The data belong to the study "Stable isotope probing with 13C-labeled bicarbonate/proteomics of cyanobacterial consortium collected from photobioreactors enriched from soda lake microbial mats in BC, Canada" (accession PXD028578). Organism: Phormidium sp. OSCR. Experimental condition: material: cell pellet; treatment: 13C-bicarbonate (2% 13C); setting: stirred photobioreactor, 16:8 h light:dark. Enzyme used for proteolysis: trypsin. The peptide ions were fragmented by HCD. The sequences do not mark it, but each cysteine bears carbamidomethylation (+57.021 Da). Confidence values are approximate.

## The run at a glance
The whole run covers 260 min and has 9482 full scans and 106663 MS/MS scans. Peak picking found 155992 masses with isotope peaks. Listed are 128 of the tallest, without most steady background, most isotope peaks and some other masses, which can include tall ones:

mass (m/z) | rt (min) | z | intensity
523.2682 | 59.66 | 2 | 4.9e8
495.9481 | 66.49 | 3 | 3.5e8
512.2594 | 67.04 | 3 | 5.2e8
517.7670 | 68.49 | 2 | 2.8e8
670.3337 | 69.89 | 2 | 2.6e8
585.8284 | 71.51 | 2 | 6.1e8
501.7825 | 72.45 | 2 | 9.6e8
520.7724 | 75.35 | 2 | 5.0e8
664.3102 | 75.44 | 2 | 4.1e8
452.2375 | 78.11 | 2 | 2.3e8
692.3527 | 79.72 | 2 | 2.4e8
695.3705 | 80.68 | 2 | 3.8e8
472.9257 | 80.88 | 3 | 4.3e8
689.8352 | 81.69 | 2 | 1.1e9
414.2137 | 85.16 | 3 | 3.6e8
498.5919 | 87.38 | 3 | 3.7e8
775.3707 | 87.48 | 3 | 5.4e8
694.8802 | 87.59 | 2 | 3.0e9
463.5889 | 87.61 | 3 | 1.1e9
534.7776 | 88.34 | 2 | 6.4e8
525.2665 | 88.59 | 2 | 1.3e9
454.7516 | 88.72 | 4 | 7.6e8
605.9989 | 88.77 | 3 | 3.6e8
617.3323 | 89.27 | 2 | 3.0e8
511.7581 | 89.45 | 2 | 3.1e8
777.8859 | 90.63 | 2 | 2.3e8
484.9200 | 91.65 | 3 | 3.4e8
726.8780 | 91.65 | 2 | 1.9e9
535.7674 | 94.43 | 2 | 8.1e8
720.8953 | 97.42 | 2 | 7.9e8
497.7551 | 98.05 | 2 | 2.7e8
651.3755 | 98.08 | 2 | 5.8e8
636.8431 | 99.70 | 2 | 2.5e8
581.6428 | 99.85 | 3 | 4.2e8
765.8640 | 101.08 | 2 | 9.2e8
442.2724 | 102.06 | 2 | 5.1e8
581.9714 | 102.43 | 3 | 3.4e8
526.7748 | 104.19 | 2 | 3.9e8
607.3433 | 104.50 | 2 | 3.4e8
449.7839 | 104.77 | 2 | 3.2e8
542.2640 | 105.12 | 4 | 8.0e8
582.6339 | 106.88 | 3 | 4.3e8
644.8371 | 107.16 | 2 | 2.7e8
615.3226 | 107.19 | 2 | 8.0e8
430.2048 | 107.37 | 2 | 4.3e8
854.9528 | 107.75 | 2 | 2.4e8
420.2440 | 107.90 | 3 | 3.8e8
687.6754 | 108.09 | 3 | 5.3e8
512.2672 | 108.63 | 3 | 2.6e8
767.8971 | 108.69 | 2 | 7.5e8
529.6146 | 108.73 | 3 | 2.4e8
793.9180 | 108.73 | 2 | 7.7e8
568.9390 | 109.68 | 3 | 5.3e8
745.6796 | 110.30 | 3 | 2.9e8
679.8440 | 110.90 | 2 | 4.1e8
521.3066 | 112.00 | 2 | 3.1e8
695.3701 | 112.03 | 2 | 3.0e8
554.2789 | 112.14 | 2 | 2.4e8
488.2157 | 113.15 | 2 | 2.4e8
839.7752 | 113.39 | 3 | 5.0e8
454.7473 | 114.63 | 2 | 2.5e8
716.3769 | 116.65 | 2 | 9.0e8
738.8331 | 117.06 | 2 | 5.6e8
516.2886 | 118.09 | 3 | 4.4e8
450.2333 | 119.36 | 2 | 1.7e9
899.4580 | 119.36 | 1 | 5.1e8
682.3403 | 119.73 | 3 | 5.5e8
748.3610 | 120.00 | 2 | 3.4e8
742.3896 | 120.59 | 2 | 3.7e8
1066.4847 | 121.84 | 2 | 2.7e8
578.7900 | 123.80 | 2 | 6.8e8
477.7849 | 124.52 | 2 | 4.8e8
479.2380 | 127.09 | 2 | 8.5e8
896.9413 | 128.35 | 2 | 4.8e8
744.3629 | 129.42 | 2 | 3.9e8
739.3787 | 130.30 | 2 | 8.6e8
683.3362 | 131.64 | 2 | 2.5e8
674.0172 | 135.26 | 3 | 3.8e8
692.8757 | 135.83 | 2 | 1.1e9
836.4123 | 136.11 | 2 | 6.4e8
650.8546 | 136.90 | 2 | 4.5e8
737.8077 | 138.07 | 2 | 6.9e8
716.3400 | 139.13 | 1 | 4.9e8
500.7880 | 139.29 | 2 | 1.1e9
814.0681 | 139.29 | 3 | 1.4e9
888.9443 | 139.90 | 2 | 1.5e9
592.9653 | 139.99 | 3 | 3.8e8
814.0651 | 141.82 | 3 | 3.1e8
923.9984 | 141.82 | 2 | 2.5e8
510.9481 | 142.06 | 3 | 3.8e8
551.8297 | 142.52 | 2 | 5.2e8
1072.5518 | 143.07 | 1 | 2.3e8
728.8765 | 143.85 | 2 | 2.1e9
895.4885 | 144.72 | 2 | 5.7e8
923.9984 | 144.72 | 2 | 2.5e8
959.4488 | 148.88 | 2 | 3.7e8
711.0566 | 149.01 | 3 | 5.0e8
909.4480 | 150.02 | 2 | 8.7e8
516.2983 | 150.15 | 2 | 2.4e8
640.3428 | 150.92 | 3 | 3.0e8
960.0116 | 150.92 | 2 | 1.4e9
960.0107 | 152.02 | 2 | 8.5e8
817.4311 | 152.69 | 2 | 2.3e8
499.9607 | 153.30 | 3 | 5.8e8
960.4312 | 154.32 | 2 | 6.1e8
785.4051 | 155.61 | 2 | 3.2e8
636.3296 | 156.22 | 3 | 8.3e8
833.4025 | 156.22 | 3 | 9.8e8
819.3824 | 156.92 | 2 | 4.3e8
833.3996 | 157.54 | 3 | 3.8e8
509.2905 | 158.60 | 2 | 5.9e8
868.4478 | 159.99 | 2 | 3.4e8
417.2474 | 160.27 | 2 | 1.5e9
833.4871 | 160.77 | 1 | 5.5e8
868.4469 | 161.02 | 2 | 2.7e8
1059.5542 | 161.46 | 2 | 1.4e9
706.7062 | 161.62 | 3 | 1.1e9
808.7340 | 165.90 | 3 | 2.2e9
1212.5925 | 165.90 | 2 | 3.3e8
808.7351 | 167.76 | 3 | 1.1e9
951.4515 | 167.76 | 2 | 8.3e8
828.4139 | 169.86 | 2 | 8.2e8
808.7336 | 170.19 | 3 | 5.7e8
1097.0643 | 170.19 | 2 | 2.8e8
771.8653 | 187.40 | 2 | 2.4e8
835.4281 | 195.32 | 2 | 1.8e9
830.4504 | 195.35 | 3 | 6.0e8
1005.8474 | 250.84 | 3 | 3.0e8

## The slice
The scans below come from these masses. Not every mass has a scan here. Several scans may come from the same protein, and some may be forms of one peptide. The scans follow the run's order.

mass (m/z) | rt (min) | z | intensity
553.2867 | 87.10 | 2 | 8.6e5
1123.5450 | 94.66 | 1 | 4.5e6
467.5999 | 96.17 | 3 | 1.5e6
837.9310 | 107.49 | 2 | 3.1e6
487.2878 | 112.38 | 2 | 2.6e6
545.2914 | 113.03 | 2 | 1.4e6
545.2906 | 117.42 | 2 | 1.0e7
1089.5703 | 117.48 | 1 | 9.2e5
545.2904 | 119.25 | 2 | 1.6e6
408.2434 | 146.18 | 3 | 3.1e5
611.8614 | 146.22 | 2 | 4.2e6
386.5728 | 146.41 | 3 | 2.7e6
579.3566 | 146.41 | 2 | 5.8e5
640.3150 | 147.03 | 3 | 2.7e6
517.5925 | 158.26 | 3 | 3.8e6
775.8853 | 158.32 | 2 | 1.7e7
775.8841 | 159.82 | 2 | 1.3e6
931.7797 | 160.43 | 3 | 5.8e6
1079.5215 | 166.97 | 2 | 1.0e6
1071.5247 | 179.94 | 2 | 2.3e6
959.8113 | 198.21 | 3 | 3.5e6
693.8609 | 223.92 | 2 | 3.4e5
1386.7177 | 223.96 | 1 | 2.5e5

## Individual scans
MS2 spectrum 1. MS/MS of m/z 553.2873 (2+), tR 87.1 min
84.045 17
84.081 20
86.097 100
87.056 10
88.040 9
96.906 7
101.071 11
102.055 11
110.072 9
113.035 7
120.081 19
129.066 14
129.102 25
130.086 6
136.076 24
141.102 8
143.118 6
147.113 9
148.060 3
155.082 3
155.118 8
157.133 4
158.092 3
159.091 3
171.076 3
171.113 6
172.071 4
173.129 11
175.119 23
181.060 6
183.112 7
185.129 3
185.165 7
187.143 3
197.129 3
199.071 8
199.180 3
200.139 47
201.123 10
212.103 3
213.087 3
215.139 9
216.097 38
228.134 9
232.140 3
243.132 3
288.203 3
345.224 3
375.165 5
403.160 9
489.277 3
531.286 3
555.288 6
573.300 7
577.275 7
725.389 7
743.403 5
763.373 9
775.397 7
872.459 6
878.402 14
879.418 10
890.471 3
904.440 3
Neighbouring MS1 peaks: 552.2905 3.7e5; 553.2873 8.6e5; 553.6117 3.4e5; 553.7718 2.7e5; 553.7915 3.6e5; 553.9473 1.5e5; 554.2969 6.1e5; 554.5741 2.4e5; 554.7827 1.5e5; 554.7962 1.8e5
Best match: IGGM[Oxidation]TVADLGR (0.99)
Interpreted peaks:
84.045 17 ?
84.081 20 ?
86.097 100 imm(L/I)
87.056 10 ?
88.040 9 imm(D)
96.906 7 ?
101.071 11 ?
102.055 11 ?
110.072 9 ?
113.035 7 ?
120.081 19 ?
129.066 14 ?
129.102 25 ?
130.086 6 ?
136.076 24 ?
141.102 8 ?
143.118 6 a2
147.113 9 ?
148.060 3 ?
155.082 3 ?
155.118 8 ?
157.133 4 ?
158.092 3 y1-NH3
159.091 3 ?
171.076 3 ?
171.113 6 b2
172.071 4 ?
173.129 11 ?
175.119 23 y1
181.060 6 ?
183.112 7 ?
185.129 3 ?
185.165 7 ?
187.143 3 ?
197.129 3 ?
199.071 8 ?
199.180 3 ?
200.139 47 a3
201.123 10 ?
212.103 3 ?
213.087 3 ?
215.139 9 ?
216.097 38 ?
228.134 9 b3
232.140 3 y2
243.132 3 ?
288.203 3 ?
345.224 3 y3
375.165 5 b4
403.160 9 ?
489.277 3 ?
531.286 3 y5
555.288 6 ?
573.300 7 ?
577.275 7 ?
725.389 7 ?
743.403 5 ?
763.373 9 ?
775.397 7 ?
872.459 6 ?
878.402 14 ?
879.418 10 ?
890.471 3 ?
904.440 3 ?

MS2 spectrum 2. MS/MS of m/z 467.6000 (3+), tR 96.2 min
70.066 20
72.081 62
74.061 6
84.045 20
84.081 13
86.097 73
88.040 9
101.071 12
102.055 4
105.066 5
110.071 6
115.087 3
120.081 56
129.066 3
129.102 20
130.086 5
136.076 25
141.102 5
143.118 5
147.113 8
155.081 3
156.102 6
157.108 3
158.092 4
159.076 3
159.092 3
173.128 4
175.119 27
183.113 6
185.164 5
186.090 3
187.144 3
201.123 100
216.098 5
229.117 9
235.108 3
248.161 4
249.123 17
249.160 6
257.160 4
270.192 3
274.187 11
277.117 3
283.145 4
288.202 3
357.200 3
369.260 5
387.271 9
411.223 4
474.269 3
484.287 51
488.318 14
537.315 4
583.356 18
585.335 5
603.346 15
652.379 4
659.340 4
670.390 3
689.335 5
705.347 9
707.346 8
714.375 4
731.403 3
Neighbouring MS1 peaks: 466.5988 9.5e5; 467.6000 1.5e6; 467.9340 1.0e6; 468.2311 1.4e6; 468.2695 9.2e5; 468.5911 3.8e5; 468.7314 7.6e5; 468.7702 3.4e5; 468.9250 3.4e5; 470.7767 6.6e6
Best match: RLVDVSQDTIVR (0.99)
Interpreted peaks:
70.066 20 ?
72.081 62 imm(V)
74.061 6 imm(T)
84.045 20 imm(Q-NH3)
84.081 13 ?
86.097 73 imm(L/I)
88.040 9 imm(D)
101.071 12 imm(Q)
102.055 4 ?
105.066 5 ?
110.071 6 ?
115.087 3 ?
120.081 56 ?
129.066 3 ?
129.102 20 ?
130.086 5 ?
136.076 25 ?
141.102 5 ?
143.118 5 ?
147.113 8 ?
155.081 3 ?
156.102 6 ?
157.108 3 y1-H2O
158.092 4 y1-NH3
159.076 3 ?
159.092 3 ?
173.128 4 ?
175.119 27 y1
183.113 6 ?
185.164 5 ?
186.090 3 ?
187.144 3 ?
201.123 100 ?
216.098 5 SQ internal
229.117 9 ?
235.108 3 ?
248.161 4 ?
249.123 17 ?
249.160 6 ?
257.160 4 y2-NH3
270.192 3 b2
274.187 11 y2
277.117 3 ?
283.145 4 ?
288.202 3 ?
357.200 3 y6-H2O++
369.260 5 b3
387.271 9 y3
411.223 4 ?
474.269 3 ?
484.287 51 b4
488.318 14 y4
537.315 4 ?
583.356 18 b5
585.335 5 y5-H2O
603.346 15 y5
652.379 4 b6-H2O
659.340 4 ?
670.390 3 b6
689.335 5 ?
705.347 9 ?
707.346 8 ?
714.375 4 y6-NH3
731.403 3 y6

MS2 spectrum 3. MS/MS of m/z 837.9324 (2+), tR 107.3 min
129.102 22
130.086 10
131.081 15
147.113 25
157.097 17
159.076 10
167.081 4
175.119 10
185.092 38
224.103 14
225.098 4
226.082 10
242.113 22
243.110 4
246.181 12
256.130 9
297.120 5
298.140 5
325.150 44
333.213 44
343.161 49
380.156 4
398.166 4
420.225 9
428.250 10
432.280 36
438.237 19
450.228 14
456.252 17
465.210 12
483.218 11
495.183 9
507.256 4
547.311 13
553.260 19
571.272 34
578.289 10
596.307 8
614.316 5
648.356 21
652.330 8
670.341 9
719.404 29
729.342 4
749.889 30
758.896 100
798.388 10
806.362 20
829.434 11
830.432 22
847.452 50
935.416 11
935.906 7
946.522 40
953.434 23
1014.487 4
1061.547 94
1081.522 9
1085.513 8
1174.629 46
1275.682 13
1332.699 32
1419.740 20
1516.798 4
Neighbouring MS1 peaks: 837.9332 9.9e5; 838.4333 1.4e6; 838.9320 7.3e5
Best match: SAPSGTIDVQATDVSVK (0.99)
Interpreted peaks:
129.102 22 y1-H2O
130.086 10 y1-NH3
131.081 15 a2
147.113 25 y1
157.097 17 PS-CO internal
159.076 10 b2
167.081 4 PS-H2O internal
175.119 10 ?
185.092 38 PS internal
224.103 14 PSG-H2O internal
225.098 4 ?
226.082 10 ?
242.113 22 PSG internal
243.110 4 ?
246.181 12 y2
256.130 9 b3
297.120 5 ?
298.140 5 ?
325.150 44 b4-H2O
333.213 44 y3
343.161 49 b4
380.156 4 ?
398.166 4 ?
420.225 9 ?
428.250 10 ?
432.280 36 y4
438.237 19 ?
450.228 14 ?
456.252 17 ?
465.210 12 ?
483.218 11 b6-H2O
495.183 9 ?
507.256 4 ?
547.311 13 y5
553.260 19 ?
571.272 34 PSGTID internal
578.289 10 ?
596.307 8 b7-H2O
614.316 5 b7
648.356 21 y6
652.330 8 ?
670.341 9 ?
719.404 29 ?
729.342 4 b8
749.889 30 y15-H2O++
758.896 100 y15++
798.388 10 ?
806.362 20 ?
829.434 11 y8-H2O
830.432 22 y8-NH3
847.452 50 y8
935.416 11 ?
935.906 7 ?
946.522 40 y9
953.434 23 ?
1014.487 4 ?
1061.547 94 y10
1081.522 9 ?
1085.513 8 ?
1174.629 46 y11
1275.682 13 y12
1332.699 32 y13
1419.740 20 y14
1516.798 4 y15

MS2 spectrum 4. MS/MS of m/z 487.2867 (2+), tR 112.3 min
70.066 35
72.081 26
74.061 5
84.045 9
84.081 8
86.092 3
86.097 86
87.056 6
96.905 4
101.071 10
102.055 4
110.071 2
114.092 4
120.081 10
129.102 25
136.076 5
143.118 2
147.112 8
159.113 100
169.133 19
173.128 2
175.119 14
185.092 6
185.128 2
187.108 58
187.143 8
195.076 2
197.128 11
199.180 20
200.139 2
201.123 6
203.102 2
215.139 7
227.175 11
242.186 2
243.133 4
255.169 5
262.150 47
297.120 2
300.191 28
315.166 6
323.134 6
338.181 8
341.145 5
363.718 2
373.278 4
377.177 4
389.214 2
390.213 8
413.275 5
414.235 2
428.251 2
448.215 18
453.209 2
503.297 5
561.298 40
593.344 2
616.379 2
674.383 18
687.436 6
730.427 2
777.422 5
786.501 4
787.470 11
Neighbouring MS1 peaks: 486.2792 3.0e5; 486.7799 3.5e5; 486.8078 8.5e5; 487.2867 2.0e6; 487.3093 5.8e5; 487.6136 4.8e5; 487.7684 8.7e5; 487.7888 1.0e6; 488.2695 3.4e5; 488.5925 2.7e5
Best match: SVLLIADSR (0.99)
Interpreted peaks:
70.066 35 ?
72.081 26 imm(V)
74.061 5 ?
84.045 9 ?
84.081 8 ?
86.092 3 ?
86.097 86 imm(L/I)
87.056 6 ?
96.905 4 ?
101.071 10 ?
102.055 4 ?
110.071 2 ?
114.092 4 ?
120.081 10 ?
129.102 25 ?
136.076 5 ?
143.118 2 ?
147.112 8 ?
159.113 100 a2
169.133 19 ?
173.128 2 ?
175.119 14 y1
185.092 6 ?
185.128 2 IA internal
187.108 58 b2
187.143 8 ?
195.076 2 ?
197.128 11 ?
199.180 20 LL-CO internal
200.139 2 ?
201.123 6 ?
203.102 2 ?
215.139 7 ?
227.175 11 LL internal
242.186 2 ?
243.133 4 ?
255.169 5 ?
262.150 47 y2
297.120 2 ?
300.191 28 b3
315.166 6 ?
323.134 6 ?
338.181 8 ?
341.145 5 ?
363.718 2 ?
373.278 4 ?
377.177 4 y3
389.214 2 ?
390.213 8 ?
413.275 5 b4
414.235 2 ?
428.251 2 ?
448.215 18 y4
453.209 2 ?
503.297 5 ?
561.298 40 y5
593.344 2 ?
616.379 2 ?
674.383 18 y6
687.436 6 ?
730.427 2 ?
777.422 5 ?
786.501 4 ?
787.470 11 y7

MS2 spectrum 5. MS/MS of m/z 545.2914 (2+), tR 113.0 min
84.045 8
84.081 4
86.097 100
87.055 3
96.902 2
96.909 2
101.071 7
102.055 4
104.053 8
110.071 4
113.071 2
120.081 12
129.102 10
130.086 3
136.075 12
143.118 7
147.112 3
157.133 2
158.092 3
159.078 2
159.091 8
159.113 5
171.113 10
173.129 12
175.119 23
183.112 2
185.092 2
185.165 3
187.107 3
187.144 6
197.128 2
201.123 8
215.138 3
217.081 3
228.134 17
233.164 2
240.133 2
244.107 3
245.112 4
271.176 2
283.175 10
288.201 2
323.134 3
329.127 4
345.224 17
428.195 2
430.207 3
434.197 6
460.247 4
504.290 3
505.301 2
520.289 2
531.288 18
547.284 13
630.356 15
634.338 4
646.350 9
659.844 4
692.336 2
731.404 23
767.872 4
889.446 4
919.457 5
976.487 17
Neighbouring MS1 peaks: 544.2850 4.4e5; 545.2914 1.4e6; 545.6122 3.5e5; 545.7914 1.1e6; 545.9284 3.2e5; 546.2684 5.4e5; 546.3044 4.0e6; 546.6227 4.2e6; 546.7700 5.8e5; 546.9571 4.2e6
Against scan 1, the neutral mass is about 15.99 Da lighter. The peaks in common include scan 1's b2, b3, y1, y3 and y5.
Best match: IGGMTVADLGR (0.98)
Interpreted peaks:
84.045 8 ?
84.081 4 ?
86.097 100 imm(L/I)
87.055 3 ?
96.902 2 ?
96.909 2 ?
101.071 7 ?
102.055 4 ?
104.053 8 imm(M)
110.071 4 ?
113.071 2 ?
120.081 12 ?
129.102 10 ?
130.086 3 ?
136.075 12 ?
143.118 7 a2
147.112 3 ?
157.133 2 ?
158.092 3 y1-NH3
159.078 2 ?
159.091 8 ?
159.113 5 ?
171.113 10 b2
173.129 12 TV-CO internal
175.119 23 y1
183.112 2 TV-H2O internal
185.092 2 ?
185.165 3 ?
187.107 3 ?
187.144 6 ?
197.128 2 ?
201.123 8 TV internal
215.138 3 ?
217.081 3 ?
228.134 17 b3
233.164 2 ?
240.133 2 ?
244.107 3 ?
245.112 4 ?
271.176 2 ?
283.175 10 ?
288.201 2 ?
323.134 3 ?
329.127 4 ?
345.224 17 y3
428.195 2 ?
430.207 3 ?
434.197 6 ?
460.247 4 y4
504.290 3 ?
505.301 2 ?
520.289 2 ?
531.288 18 y5
547.284 13 ?
630.356 15 y6
634.338 4 ?
646.350 9 ?
659.844 4 ?
692.336 2 ?
731.404 23 y7
767.872 4 ?
889.446 4 ?
919.457 5 y9
976.487 17 y10

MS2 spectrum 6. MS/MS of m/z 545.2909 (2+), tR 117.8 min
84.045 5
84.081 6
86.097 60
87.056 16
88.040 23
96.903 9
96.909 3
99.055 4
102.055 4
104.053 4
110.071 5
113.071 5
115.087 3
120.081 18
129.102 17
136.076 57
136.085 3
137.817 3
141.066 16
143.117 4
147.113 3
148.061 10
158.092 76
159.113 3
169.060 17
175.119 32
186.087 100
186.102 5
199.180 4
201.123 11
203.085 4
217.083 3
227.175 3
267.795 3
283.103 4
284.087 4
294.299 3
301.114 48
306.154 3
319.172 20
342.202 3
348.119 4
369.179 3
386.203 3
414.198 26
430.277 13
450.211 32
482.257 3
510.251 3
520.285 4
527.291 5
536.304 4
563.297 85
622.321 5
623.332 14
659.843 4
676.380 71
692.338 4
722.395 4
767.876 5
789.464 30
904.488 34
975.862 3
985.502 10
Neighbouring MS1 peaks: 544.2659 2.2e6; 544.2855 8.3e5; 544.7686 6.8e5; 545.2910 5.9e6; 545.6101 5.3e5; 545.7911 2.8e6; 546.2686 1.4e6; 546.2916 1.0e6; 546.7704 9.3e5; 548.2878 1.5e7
Best match: NADLIIMGSR (0.99)
Protein: Universal stress protein UspA (NIES30_22180, A0A1U7IZS2, Phormidium tenue)
Interpreted peaks:
84.045 5 ?
84.081 6 ?
86.097 60 imm(L/I)
87.056 16 a1
88.040 23 imm(D)
96.903 9 ?
96.909 3 ?
99.055 4 ?
102.055 4 ?
104.053 4 imm(M)
110.071 5 ?
113.071 5 ?
115.087 3 ?
120.081 18 ?
129.102 17 ?
136.076 57 ?
136.085 3 ?
137.817 3 ?
141.066 16 ?
143.117 4 ?
147.113 3 ?
148.061 10 ?
158.092 76 a2
159.113 3 ?
169.060 17 b2-NH3
175.119 32 y1
186.087 100 b2
186.102 5 ?
199.180 4 LI-CO internal
201.123 11 ?
203.085 4 ?
217.083 3 ?
227.175 3 LI internal
267.795 3 ?
283.103 4 b3-H2O
284.087 4 b3-NH3
294.299 3 ?
301.114 48 b3
306.154 3 ?
319.172 20 y3
342.202 3 DLI internal
348.119 4 ?
369.179 3 ?
386.203 3 a4
414.198 26 b4
430.277 13 ?
450.211 32 y4
482.257 3 ?
510.251 3 b5-NH3
520.285 4 ?
527.291 5 ?
536.304 4 ?
563.297 85 y5
622.321 5 ?
623.332 14 ?
659.843 4 ?
676.380 71 y6
692.338 4 ?
722.395 4 ?
767.876 5 ?
789.464 30 y7
904.488 34 y8
975.862 3 ?
985.502 10 ?

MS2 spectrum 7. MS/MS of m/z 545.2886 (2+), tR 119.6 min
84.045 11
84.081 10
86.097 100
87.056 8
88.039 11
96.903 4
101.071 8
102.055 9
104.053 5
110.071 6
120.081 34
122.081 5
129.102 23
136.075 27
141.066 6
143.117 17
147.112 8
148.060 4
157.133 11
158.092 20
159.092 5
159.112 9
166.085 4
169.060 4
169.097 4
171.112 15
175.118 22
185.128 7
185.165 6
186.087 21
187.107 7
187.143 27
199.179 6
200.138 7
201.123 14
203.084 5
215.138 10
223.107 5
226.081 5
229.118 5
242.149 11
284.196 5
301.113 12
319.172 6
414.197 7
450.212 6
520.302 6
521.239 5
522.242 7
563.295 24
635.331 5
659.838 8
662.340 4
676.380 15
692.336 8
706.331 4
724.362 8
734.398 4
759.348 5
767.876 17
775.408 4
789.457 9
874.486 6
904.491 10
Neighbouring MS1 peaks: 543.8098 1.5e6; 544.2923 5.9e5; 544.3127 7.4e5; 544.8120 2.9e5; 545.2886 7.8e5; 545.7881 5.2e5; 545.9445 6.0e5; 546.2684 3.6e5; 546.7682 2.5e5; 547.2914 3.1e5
The same precursor as scan 6, but 2 min later. The peaks in common include scan 6's b4, y1, y3, y4, y5, y6, y7 and y8.
Best match: NADLIIMGSR (0.99)
Protein: Universal stress protein UspA (NIES30_22180, A0A1U7IZS2, Phormidium tenue)
Interpreted peaks:
84.045 11 ?
84.081 10 ?
86.097 100 imm(L/I)
87.056 8 a1
88.039 11 imm(D)
96.903 4 ?
101.071 8 ?
102.055 9 ?
104.053 5 imm(M)
110.071 6 ?
120.081 34 ?
122.081 5 ?
129.102 23 ?
136.075 27 ?
141.066 6 ?
143.117 17 ?
147.112 8 ?
148.060 4 ?
157.133 11 ?
158.092 20 a2
159.092 5 ?
159.112 9 ?
166.085 4 ?
169.060 4 b2-NH3
169.097 4 ?
171.112 15 ?
175.118 22 y1
185.128 7 ?
185.165 6 ?
186.087 21 b2
187.107 7 ?
187.143 27 ?
199.179 6 ?
200.138 7 ?
201.123 14 ?
203.084 5 ?
215.138 10 ?
223.107 5 ?
226.081 5 ?
229.118 5 ?
242.149 11 ?
284.196 5 ?
301.113 12 b3
319.172 6 y3
414.197 7 b4
450.212 6 y4
520.302 6 ?
521.239 5 ?
522.242 7 ?
563.295 24 y5
635.331 5 ?
659.838 8 ?
662.340 4 ?
676.380 15 y6
692.336 8 ?
706.331 4 ?
724.362 8 ?
734.398 4 ?
759.348 5 ?
767.876 17 ?
775.408 4 ?
789.457 9 y7
874.486 6 ?
904.491 10 y8

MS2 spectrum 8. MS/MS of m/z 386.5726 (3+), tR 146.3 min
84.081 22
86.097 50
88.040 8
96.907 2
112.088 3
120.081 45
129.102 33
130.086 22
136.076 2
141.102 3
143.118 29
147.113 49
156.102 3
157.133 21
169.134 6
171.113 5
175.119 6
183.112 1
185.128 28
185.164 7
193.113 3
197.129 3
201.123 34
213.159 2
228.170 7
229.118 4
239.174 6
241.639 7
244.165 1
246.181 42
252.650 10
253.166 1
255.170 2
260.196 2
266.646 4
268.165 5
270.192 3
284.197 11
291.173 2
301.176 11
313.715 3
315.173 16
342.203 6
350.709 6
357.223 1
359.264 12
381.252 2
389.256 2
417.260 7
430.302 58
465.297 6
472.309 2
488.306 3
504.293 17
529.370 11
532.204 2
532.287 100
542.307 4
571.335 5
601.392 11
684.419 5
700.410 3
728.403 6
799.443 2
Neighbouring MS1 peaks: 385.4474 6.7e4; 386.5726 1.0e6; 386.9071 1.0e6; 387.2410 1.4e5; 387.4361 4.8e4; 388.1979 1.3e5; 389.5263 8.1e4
Best match: DIRFPVALVK (0.99)
Interpreted peaks:
84.081 22 imm(K-NH3)
86.097 50 imm(L/I)
88.040 8 a1
96.907 2 ?
112.088 3 imm(R-NH3)
120.081 45 imm(F)
129.102 33 y1-H2O
130.086 22 y1-NH3
136.076 2 ?
141.102 3 ?
143.118 29 VA-CO internal
147.113 49 y1
156.102 3 ?
157.133 21 AL-CO internal
169.134 6 PV-CO internal
171.113 5 VA internal
175.119 6 ?
183.112 1 ?
185.128 28 AL internal
185.164 7 LV-CO internal
193.113 3 b3++
197.129 3 PV internal
201.123 34 a2
213.159 2 LV internal
228.170 7 y2-H2O
229.118 4 b2
239.174 6 ?
241.639 7 ?
244.165 1 ?
246.181 42 y2
252.650 10 ?
253.166 1 ?
255.170 2 ?
260.196 2 ?
266.646 4 b4++
268.165 5 PVA internal
270.192 3 IR internal
284.197 11 VAL internal
291.173 2 ?
301.176 11 ?
313.715 3 y6++
315.173 16 b5++
342.203 6 ?
350.709 6 ?
357.223 1 a3
359.264 12 y3
381.252 2 PVAL internal
389.256 2 ?
417.260 7 IRF internal
430.302 58 y4
465.297 6 y8++
472.309 2 ?
488.306 3 ?
504.293 17 a4
529.370 11 y5
532.204 2 ?
532.287 100 b4
542.307 4 ?
571.335 5 ?
601.392 11 ?
684.419 5 ?
700.410 3 a6
728.403 6 b6
799.443 2 b7

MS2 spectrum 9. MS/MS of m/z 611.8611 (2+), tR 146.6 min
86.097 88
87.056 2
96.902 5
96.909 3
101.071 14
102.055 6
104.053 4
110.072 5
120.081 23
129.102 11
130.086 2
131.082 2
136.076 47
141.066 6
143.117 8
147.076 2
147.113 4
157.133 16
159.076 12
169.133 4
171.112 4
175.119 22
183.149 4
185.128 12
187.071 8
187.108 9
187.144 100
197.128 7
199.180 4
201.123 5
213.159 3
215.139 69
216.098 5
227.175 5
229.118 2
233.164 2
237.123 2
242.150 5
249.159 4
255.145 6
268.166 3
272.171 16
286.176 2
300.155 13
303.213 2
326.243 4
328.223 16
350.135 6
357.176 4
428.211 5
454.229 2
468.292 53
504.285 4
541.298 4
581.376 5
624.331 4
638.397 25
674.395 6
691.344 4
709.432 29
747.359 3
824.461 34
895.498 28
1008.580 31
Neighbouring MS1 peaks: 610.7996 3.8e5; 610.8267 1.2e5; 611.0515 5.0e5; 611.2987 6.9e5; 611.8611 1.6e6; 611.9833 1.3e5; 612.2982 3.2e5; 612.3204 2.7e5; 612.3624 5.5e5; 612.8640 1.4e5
Best match: TILADAGIPVPR (0.99)
Interpreted peaks:
86.097 88 imm(L/I)
87.056 2 ?
96.902 5 ?
96.909 3 ?
101.071 14 ?
102.055 6 ?
104.053 4 ?
110.072 5 ?
120.081 23 ?
129.102 11 ?
130.086 2 ?
131.082 2 ?
136.076 47 ?
141.066 6 ?
143.117 8 GI-CO internal
147.076 2 ?
147.113 4 ?
157.133 16 LA-CO internal
159.076 12 AD-CO internal
169.133 4 ?
171.112 4 GI internal
175.119 22 y1
183.149 4 ?
185.128 12 LA internal
187.071 8 AD internal
187.108 9 ?
187.144 100 a2
197.128 7 b2-H2O
199.180 4 IL-CO internal
201.123 5 ?
213.159 3 ?
215.139 69 b2
216.098 5 ?
227.175 5 IL internal
229.118 2 ?
233.164 2 ?
237.123 2 ?
242.150 5 AGI internal
249.159 4 ?
255.145 6 y2-NH3
268.166 3 GIP internal
272.171 16 y2
286.176 2 ?
300.155 13 LAD internal
303.213 2 ?
326.243 4 ?
328.223 16 b3
350.135 6 ?
357.176 4 DAGI internal
428.211 5 ?
454.229 2 ?
468.292 53 y4
504.285 4 ?
541.298 4 ?
581.376 5 y5
624.331 4 b7-H2O
638.397 25 y6
674.395 6 ?
691.344 4 ?
709.432 29 y7
747.359 3 ?
824.461 34 y8
895.498 28 y9
1008.580 31 y10

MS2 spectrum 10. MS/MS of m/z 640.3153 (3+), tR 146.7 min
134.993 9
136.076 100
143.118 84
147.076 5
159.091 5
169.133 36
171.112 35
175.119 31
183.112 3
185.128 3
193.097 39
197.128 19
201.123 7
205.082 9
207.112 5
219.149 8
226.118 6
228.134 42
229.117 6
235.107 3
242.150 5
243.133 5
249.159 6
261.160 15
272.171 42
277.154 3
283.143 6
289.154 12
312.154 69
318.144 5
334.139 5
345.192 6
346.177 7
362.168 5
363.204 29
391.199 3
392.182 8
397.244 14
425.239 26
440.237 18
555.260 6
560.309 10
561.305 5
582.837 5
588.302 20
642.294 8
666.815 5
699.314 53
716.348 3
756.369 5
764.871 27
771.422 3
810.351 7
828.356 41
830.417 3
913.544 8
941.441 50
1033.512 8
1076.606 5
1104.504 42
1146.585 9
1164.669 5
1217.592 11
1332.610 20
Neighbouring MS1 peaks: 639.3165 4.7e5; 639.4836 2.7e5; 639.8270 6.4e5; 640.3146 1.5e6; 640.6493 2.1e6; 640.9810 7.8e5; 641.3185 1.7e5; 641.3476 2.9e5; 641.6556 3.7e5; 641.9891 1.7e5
Best match: GLGYPVDLYLEGSDQHR (0.99)
Interpreted peaks:
134.993 9 ?
136.076 100 imm(Y)
143.118 84 a2
147.076 5 ?
159.091 5 ?
169.133 36 PV-CO internal
171.112 35 b2
175.119 31 y1
183.112 3 ?
185.128 3 ?
193.097 39 ?
197.128 19 PV internal
201.123 7 DL-CO internal
205.082 9 ?
207.112 5 ?
219.149 8 ?
226.118 6 ?
228.134 42 b3
229.117 6 DL internal
235.107 3 ?
242.150 5 ?
243.133 5 LE internal
249.159 6 LY-CO internal
261.160 15 ?
272.171 42 ?
277.154 3 LY internal
283.143 6 ?
289.154 12 ?
312.154 69 PVD internal
318.144 5 GYP internal
334.139 5 ?
345.192 6 ?
346.177 7 ?
362.168 5 ?
363.204 29 a4
391.199 3 b4
392.182 8 DLY internal
397.244 14 ?
425.239 26 PVDL internal
440.237 18 y3
555.260 6 y4
560.309 10 ?
561.305 5 ?
582.837 5 ?
588.302 20 PVDLY internal
642.294 8 y5
666.815 5 y11++
699.314 53 y6
716.348 3 y12++
756.369 5 ?
764.871 27 y13++
771.422 3 ?
810.351 7 y7-H2O
828.356 41 y7
830.417 3 ?
913.544 8 ?
941.441 50 y8
1033.512 8 ?
1076.606 5 ?
1104.504 42 y9
1146.585 9 ?
1164.669 5 ?
1217.592 11 y10
1332.610 20 y11

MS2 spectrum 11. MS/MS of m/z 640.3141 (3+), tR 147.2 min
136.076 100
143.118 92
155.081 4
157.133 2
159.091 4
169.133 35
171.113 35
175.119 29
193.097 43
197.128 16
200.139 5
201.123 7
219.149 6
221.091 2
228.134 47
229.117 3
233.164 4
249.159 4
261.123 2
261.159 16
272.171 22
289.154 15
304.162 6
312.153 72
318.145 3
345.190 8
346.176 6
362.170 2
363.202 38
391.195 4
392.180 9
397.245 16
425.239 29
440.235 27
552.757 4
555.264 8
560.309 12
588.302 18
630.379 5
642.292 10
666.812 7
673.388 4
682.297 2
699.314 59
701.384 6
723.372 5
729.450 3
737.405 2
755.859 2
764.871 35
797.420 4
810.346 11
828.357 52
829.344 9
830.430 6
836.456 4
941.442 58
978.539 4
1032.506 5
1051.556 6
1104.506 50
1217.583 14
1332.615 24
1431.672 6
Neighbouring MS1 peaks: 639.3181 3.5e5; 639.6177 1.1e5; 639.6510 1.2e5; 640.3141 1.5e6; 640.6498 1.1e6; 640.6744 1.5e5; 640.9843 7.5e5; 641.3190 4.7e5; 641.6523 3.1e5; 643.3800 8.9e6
The same precursor as scan 10. The peaks in common include scan 10's y6, y7, y8, y9, y10, y11, y11++ and y13++.
Best match: GLGYPVDLYLEGSDQHR (0.99)
Interpreted peaks:
136.076 100 imm(Y)
143.118 92 a2
155.081 4 ?
157.133 2 ?
159.091 4 ?
169.133 35 PV-CO internal
171.113 35 b2
175.119 29 y1
193.097 43 GY-CO internal
197.128 16 PV internal
200.139 5 a3
201.123 7 DL-CO internal
219.149 6 ?
221.091 2 GY internal
228.134 47 b3
229.117 3 DL internal
233.164 4 ?
249.159 4 ?
261.123 2 YP internal
261.159 16 ?
272.171 22 ?
289.154 15 ?
304.162 6 ?
312.153 72 PVD internal
318.145 3 GYP internal
345.190 8 ?
346.176 6 ?
362.170 2 ?
363.202 38 a4
391.195 4 b4
392.180 9 DLY internal
397.245 16 ?
425.239 29 PVDL internal
440.235 27 y3
552.757 4 y9++
555.264 8 y4
560.309 12 ?
588.302 18 PVDLY internal
630.379 5 ?
642.292 10 y5
666.812 7 y11++
673.388 4 ?
682.297 2 ?
699.314 59 y6
701.384 6 PVDLYL internal
723.372 5 ?
729.450 3 ?
737.405 2 ?
755.859 2 y13-H2O++
764.871 35 y13++
797.420 4 b8-H2O
810.346 11 y7-H2O
828.357 52 y7
829.344 9 ?
830.430 6 ?
836.456 4 ?
941.442 58 y8
978.539 4 ?
1032.506 5 ?
1051.556 6 ?
1104.506 50 y9
1217.583 14 y10
1332.615 24 y11
1431.672 6 y12

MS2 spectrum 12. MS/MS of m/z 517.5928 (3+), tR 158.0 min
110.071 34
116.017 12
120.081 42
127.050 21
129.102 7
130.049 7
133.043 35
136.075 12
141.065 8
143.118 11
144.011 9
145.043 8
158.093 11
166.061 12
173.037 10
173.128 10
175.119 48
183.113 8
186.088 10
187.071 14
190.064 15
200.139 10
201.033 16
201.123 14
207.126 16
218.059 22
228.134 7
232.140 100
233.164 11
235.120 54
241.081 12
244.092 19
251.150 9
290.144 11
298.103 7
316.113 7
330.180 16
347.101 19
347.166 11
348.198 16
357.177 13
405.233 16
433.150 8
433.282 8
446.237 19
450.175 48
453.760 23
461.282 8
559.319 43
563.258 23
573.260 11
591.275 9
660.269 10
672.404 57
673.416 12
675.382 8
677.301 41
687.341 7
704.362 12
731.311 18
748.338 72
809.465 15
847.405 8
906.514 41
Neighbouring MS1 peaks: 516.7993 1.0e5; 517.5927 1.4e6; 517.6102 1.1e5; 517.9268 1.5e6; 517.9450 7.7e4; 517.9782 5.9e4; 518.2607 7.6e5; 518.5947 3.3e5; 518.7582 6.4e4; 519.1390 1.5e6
Best match: ISFINEVANICDR (0.99)
Interpreted peaks:
110.071 34 ?
116.017 12 ?
120.081 42 imm(F)
127.050 21 ?
129.102 7 ?
130.049 7 ?
133.043 35 imm(C(cam))
136.075 12 ?
141.065 8 ?
143.118 11 ?
144.011 9 ?
145.043 8 ?
158.093 11 y1-NH3
166.061 12 ?
173.037 10 ?
173.128 10 a2
175.119 48 y1
183.113 8 b2-H2O
186.088 10 ?
187.071 14 ?
190.064 15 ?
200.139 10 ?
201.033 16 ?
201.123 14 b2
207.126 16 ?
218.059 22 ?
228.134 7 ?
232.140 100 ?
233.164 11 ?
235.120 54 ?
241.081 12 ?
244.092 19 ?
251.150 9 ?
290.144 11 y2
298.103 7 ?
316.113 7 ?
330.180 16 b3-H2O
347.101 19 ?
347.166 11 ?
348.198 16 ?
357.177 13 INE internal
405.233 16 ?
433.150 8 y3-NH3
433.282 8 a4
446.237 19 ?
450.175 48 y3
453.760 23 ?
461.282 8 b4
559.319 43 ?
563.258 23 y4
573.260 11 ?
591.275 9 ?
660.269 10 y5-NH3
672.404 57 ?
673.416 12 ?
675.382 8 ?
677.301 41 y5
687.341 7 b6-NH3
704.362 12 b6
731.311 18 y6-NH3
748.338 72 y6
809.465 15 ?
847.405 8 y7
906.514 41 ?

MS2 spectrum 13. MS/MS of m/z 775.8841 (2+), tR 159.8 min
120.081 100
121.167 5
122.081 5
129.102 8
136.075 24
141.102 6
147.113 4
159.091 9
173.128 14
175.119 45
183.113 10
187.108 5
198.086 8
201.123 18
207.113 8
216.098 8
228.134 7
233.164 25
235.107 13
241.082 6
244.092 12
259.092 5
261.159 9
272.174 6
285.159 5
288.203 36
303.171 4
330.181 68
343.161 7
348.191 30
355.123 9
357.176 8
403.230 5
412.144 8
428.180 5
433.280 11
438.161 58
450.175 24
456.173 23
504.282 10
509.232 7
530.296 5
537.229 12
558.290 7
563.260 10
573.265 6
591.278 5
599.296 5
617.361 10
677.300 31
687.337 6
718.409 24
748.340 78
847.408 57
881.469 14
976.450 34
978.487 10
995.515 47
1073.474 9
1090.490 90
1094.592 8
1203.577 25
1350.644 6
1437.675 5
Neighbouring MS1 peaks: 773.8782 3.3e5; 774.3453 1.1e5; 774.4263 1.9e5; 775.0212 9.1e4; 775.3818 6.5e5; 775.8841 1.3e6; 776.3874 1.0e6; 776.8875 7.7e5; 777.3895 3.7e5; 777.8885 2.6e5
Same neutral mass as scan 12, in a different charge state, but 2 min later. The peaks in common include that scan's b2, y1, y3, y4, y5, y6 and y7.
Best match: ISFINEVANICDR (0.99)
Interpreted peaks:
120.081 100 imm(F)
121.167 5 ?
122.081 5 ?
129.102 8 ?
136.075 24 ?
141.102 6 ?
147.113 4 ?
159.091 9 ?
173.128 14 a2
175.119 45 y1
183.113 10 b2-H2O
187.108 5 ?
198.086 8 ?
201.123 18 b2
207.113 8 SF-CO internal
216.098 8 NE-CO internal
228.134 7 IN internal
233.164 25 FI-CO internal
235.107 13 SF internal
241.082 6 ?
244.092 12 NE internal
259.092 5 ?
261.159 9 FI internal
272.174 6 ?
285.159 5 ?
288.203 36 ?
303.171 4 ?
330.181 68 b3-H2O
343.161 7 NEV internal
348.191 30 b3
355.123 9 ?
357.176 8 INE internal
403.230 5 ?
412.144 8 ?
428.180 5 ?
433.280 11 ?
438.161 58 ?
450.175 24 y3
456.173 23 ?
504.282 10 ?
509.232 7 ?
530.296 5 ?
537.229 12 ?
558.290 7 b5-NH3
563.260 10 y4
573.265 6 ?
591.278 5 ?
599.296 5 ?
617.361 10 ?
677.300 31 y5
687.337 6 b6-NH3
718.409 24 ?
748.340 78 y6
847.408 57 y7
881.469 14 ?
976.450 34 y8
978.487 10 ?
995.515 47 ?
1073.474 9 y9-NH3
1090.490 90 y9
1094.592 8 ?
1203.577 25 y10
1350.644 6 y11
1437.675 5 y12

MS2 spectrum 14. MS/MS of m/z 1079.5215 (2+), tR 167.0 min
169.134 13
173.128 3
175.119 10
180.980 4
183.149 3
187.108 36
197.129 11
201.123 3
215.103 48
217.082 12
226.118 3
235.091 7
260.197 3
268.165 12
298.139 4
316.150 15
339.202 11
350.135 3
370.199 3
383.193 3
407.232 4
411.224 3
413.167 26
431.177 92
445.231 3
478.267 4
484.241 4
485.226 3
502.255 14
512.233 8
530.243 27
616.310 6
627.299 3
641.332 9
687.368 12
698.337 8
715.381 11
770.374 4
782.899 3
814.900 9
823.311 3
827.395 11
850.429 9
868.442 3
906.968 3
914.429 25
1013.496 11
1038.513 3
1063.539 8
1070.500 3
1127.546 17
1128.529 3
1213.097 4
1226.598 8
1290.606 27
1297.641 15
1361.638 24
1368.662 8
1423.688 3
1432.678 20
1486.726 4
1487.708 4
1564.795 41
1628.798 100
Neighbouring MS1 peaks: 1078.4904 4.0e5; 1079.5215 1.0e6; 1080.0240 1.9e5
Best match: DVTDVPVAAYNVSGEYAM[Oxidation]IK (0.99)
Interpreted peaks:
169.134 13 VP-CO internal
173.128 3 VT-CO internal
175.119 10 ?
180.980 4 ?
183.149 3 ?
187.108 36 a2
197.129 11 VP internal
201.123 3 VT internal
215.103 48 b2
217.082 12 TD internal
226.118 3 ?
235.091 7 ?
260.197 3 y2
268.165 12 PVA internal
298.139 4 b3-H2O
316.150 15 b3
339.202 11 PVAA internal
350.135 3 GEY internal
370.199 3 ?
383.193 3 ?
407.232 4 y3
411.224 3 DVPV internal
413.167 26 b4-H2O
431.177 92 b4
445.231 3 ?
478.267 4 y4
484.241 4 ?
485.226 3 ?
502.255 14 ?
512.233 8 b5-H2O
530.243 27 b5
616.310 6 PVAAYN internal
627.299 3 b6
641.332 9 y5
687.368 12 ?
698.337 8 ?
715.381 11 ?
770.374 4 y6
782.899 3 y15-CH4SO++
814.900 9 y15++
823.311 3 ?
827.395 11 y7
850.429 9 b9-H2O
868.442 3 b9
906.968 3 ?
914.429 25 y8
1013.496 11 y9
1038.513 3 ?
1063.539 8 y10-CH4SO
1070.500 3 ?
1127.546 17 y10
1128.529 3 b11-NH3
1213.097 4 ?
1226.598 8 b12-H2O
1290.606 27 y11
1297.641 15 y12-CH4SO
1361.638 24 y12
1368.662 8 ?
1423.688 3 ?
1432.678 20 y13
1486.726 4 ?
1487.708 4 ?
1564.795 41 y15-CH4SO
1628.798 100 y15

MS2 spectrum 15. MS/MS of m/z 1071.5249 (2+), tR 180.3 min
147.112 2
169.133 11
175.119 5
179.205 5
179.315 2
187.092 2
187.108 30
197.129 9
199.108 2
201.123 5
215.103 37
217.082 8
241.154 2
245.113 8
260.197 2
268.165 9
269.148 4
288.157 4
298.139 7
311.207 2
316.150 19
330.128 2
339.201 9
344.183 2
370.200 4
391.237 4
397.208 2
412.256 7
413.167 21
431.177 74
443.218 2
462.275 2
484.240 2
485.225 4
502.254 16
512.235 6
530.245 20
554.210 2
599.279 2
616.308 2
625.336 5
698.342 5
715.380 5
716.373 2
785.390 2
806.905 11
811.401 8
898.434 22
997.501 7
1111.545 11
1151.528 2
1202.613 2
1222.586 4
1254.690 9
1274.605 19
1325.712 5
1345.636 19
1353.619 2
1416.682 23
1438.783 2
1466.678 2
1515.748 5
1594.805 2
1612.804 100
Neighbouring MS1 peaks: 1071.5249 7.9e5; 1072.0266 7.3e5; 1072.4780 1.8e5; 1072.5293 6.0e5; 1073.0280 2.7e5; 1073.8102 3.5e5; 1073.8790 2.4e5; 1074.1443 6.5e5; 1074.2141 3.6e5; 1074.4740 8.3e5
Against scan 14, this peptide measures about 15.99 Da lighter. Shared peaks include that scan's b2, b3, b4, b5 and y2. Shifted by that mass: scan 14's y3 to 391.24, y4 to 462.28, y5 to 625.34, y7 to 811.40, y8 to 898.43.
Best match: DVTDVPVAAYNVSGEYAMIK (0.99)
Interpreted peaks:
147.112 2 y1
169.133 11 VP-CO internal
175.119 5 ?
179.205 5 ?
179.315 2 ?
187.092 2 ?
187.108 30 a2
197.129 9 VP internal
199.108 2 ?
201.123 5 VT internal
215.103 37 b2
217.082 8 TD internal
241.154 2 ?
245.113 8 ?
260.197 2 y2
268.165 9 PVA internal
269.148 4 ?
288.157 4 a3
298.139 7 b3-H2O
311.207 2 ?
316.150 19 b3
330.128 2 ?
339.201 9 PVAA internal
344.183 2 ?
370.200 4 ?
391.237 4 y3
397.208 2 ?
412.256 7 ?
413.167 21 b4-H2O
431.177 74 b4
443.218 2 ?
462.275 2 y4
484.240 2 ?
485.225 4 ?
502.254 16 a5
512.235 6 b5-H2O
530.245 20 b5
554.210 2 ?
599.279 2 ?
616.308 2 PVAAYN internal
625.336 5 y5
698.342 5 ?
715.380 5 ?
716.373 2 ?
785.390 2 ?
806.905 11 y15++
811.401 8 y7
898.434 22 y8
997.501 7 y9
1111.545 11 y10
1151.528 2 ?
1202.613 2 ?
1222.586 4 ?
1254.690 9 ?
1274.605 19 y11
1325.712 5 ?
1345.636 19 y12
1353.619 2 ?
1416.682 23 y13
1438.783 2 ?
1466.678 2 ?
1515.748 5 y14
1594.805 2 y15-H2O
1612.804 100 y15

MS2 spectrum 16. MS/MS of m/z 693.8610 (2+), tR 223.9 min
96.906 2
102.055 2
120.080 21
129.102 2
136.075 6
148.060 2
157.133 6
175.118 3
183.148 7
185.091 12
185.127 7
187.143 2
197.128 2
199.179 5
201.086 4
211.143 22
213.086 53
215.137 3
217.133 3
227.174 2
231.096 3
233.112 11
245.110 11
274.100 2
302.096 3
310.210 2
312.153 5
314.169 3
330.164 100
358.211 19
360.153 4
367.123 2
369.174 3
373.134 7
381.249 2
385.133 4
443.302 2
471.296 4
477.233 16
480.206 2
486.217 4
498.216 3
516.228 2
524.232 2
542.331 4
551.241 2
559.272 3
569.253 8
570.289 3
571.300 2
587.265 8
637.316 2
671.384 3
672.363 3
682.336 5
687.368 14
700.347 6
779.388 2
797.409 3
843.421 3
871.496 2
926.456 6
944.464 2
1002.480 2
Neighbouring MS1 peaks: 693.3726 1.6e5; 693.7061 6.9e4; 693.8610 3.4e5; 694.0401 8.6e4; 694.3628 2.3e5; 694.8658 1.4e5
Best match: LAEGDTIPLFPDV (0.99)
Interpreted peaks:
96.906 2 ?
102.055 2 imm(E)
120.080 21 imm(F)
129.102 2 ?
136.075 6 ?
148.060 2 ?
157.133 6 a2
175.118 3 ?
183.148 7 IP-CO internal
185.091 12 PD-CO internal
185.127 7 b2
187.143 2 TI-CO internal
197.128 2 TI-H2O internal
199.179 5 ?
201.086 4 AE internal
211.143 22 IP internal
213.086 53 PD internal
215.137 3 TI internal
217.133 3 ?
227.174 2 ?
231.096 3 ?
233.112 11 y2
245.110 11 ?
274.100 2 GDT internal
302.096 3 EGD internal
310.210 2 ?
312.153 5 y3-H2O
314.169 3 b3
330.164 100 y3
358.211 19 PLF internal
360.153 4 FPD internal
367.123 2 ?
369.174 3 ?
373.134 7 AEGD internal
381.249 2 ?
385.133 4 ?
443.302 2 ?
471.296 4 IPLF internal
477.233 16 y4
480.206 2 ?
486.217 4 b5
498.216 3 ?
516.228 2 ?
524.232 2 ?
542.331 4 ?
551.241 2 ?
559.272 3 a6
569.253 8 b6-H2O
570.289 3 PLFPD internal
571.300 2 ?
587.265 8 b6
637.316 2 ?
671.384 3 ?
672.363 3 ?
682.336 5 b7-H2O
687.368 14 y6
700.347 6 b7
779.388 2 b8-H2O
797.409 3 ?
843.421 3 ?
871.496 2 ?
926.456 6 ?
944.464 2 ?
1002.480 2 ?

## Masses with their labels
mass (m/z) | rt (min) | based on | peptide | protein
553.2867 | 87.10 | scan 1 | IGGM[Oxidation]TVADLGR | -
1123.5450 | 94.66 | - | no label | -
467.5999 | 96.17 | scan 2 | RLVDVSQDTIVR | -
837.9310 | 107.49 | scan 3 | SAPSGTIDVQATDVSVK | -
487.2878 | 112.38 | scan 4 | SVLLIADSR | -
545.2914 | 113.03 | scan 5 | IGGMTVADLGR | -
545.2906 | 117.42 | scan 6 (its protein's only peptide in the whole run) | NADLIIMGSR | Universal stress protein UspA (A0A1U7IZS2) (rests on one peptide)
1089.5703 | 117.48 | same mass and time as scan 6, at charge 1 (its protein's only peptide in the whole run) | NADLIIMGSR | Universal stress protein UspA (A0A1U7IZS2) (rests on one peptide)
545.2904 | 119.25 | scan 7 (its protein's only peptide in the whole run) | NADLIIMGSR | Universal stress protein UspA (A0A1U7IZS2) (rests on one peptide)
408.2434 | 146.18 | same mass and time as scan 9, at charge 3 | TILADAGIPVPR | -
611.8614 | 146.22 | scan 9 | TILADAGIPVPR | -
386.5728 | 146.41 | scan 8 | DIRFPVALVK | -
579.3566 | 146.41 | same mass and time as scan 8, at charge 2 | DIRFPVALVK | -
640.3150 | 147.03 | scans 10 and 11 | GLGYPVDLYLEGSDQHR | -
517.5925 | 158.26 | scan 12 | ISFINEVANICDR | -
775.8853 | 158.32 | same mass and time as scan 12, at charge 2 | ISFINEVANICDR | -
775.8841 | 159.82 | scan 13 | ISFINEVANICDR | -
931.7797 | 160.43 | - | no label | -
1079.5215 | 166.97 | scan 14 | DVTDVPVAAYNVSGEYAM[Oxidation]IK | -
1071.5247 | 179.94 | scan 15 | DVTDVPVAAYNVSGEYAMIK | -
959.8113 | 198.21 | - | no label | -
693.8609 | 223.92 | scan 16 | LAEGDTIPLFPDV | -
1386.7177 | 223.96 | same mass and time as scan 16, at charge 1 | LAEGDTIPLFPDV | -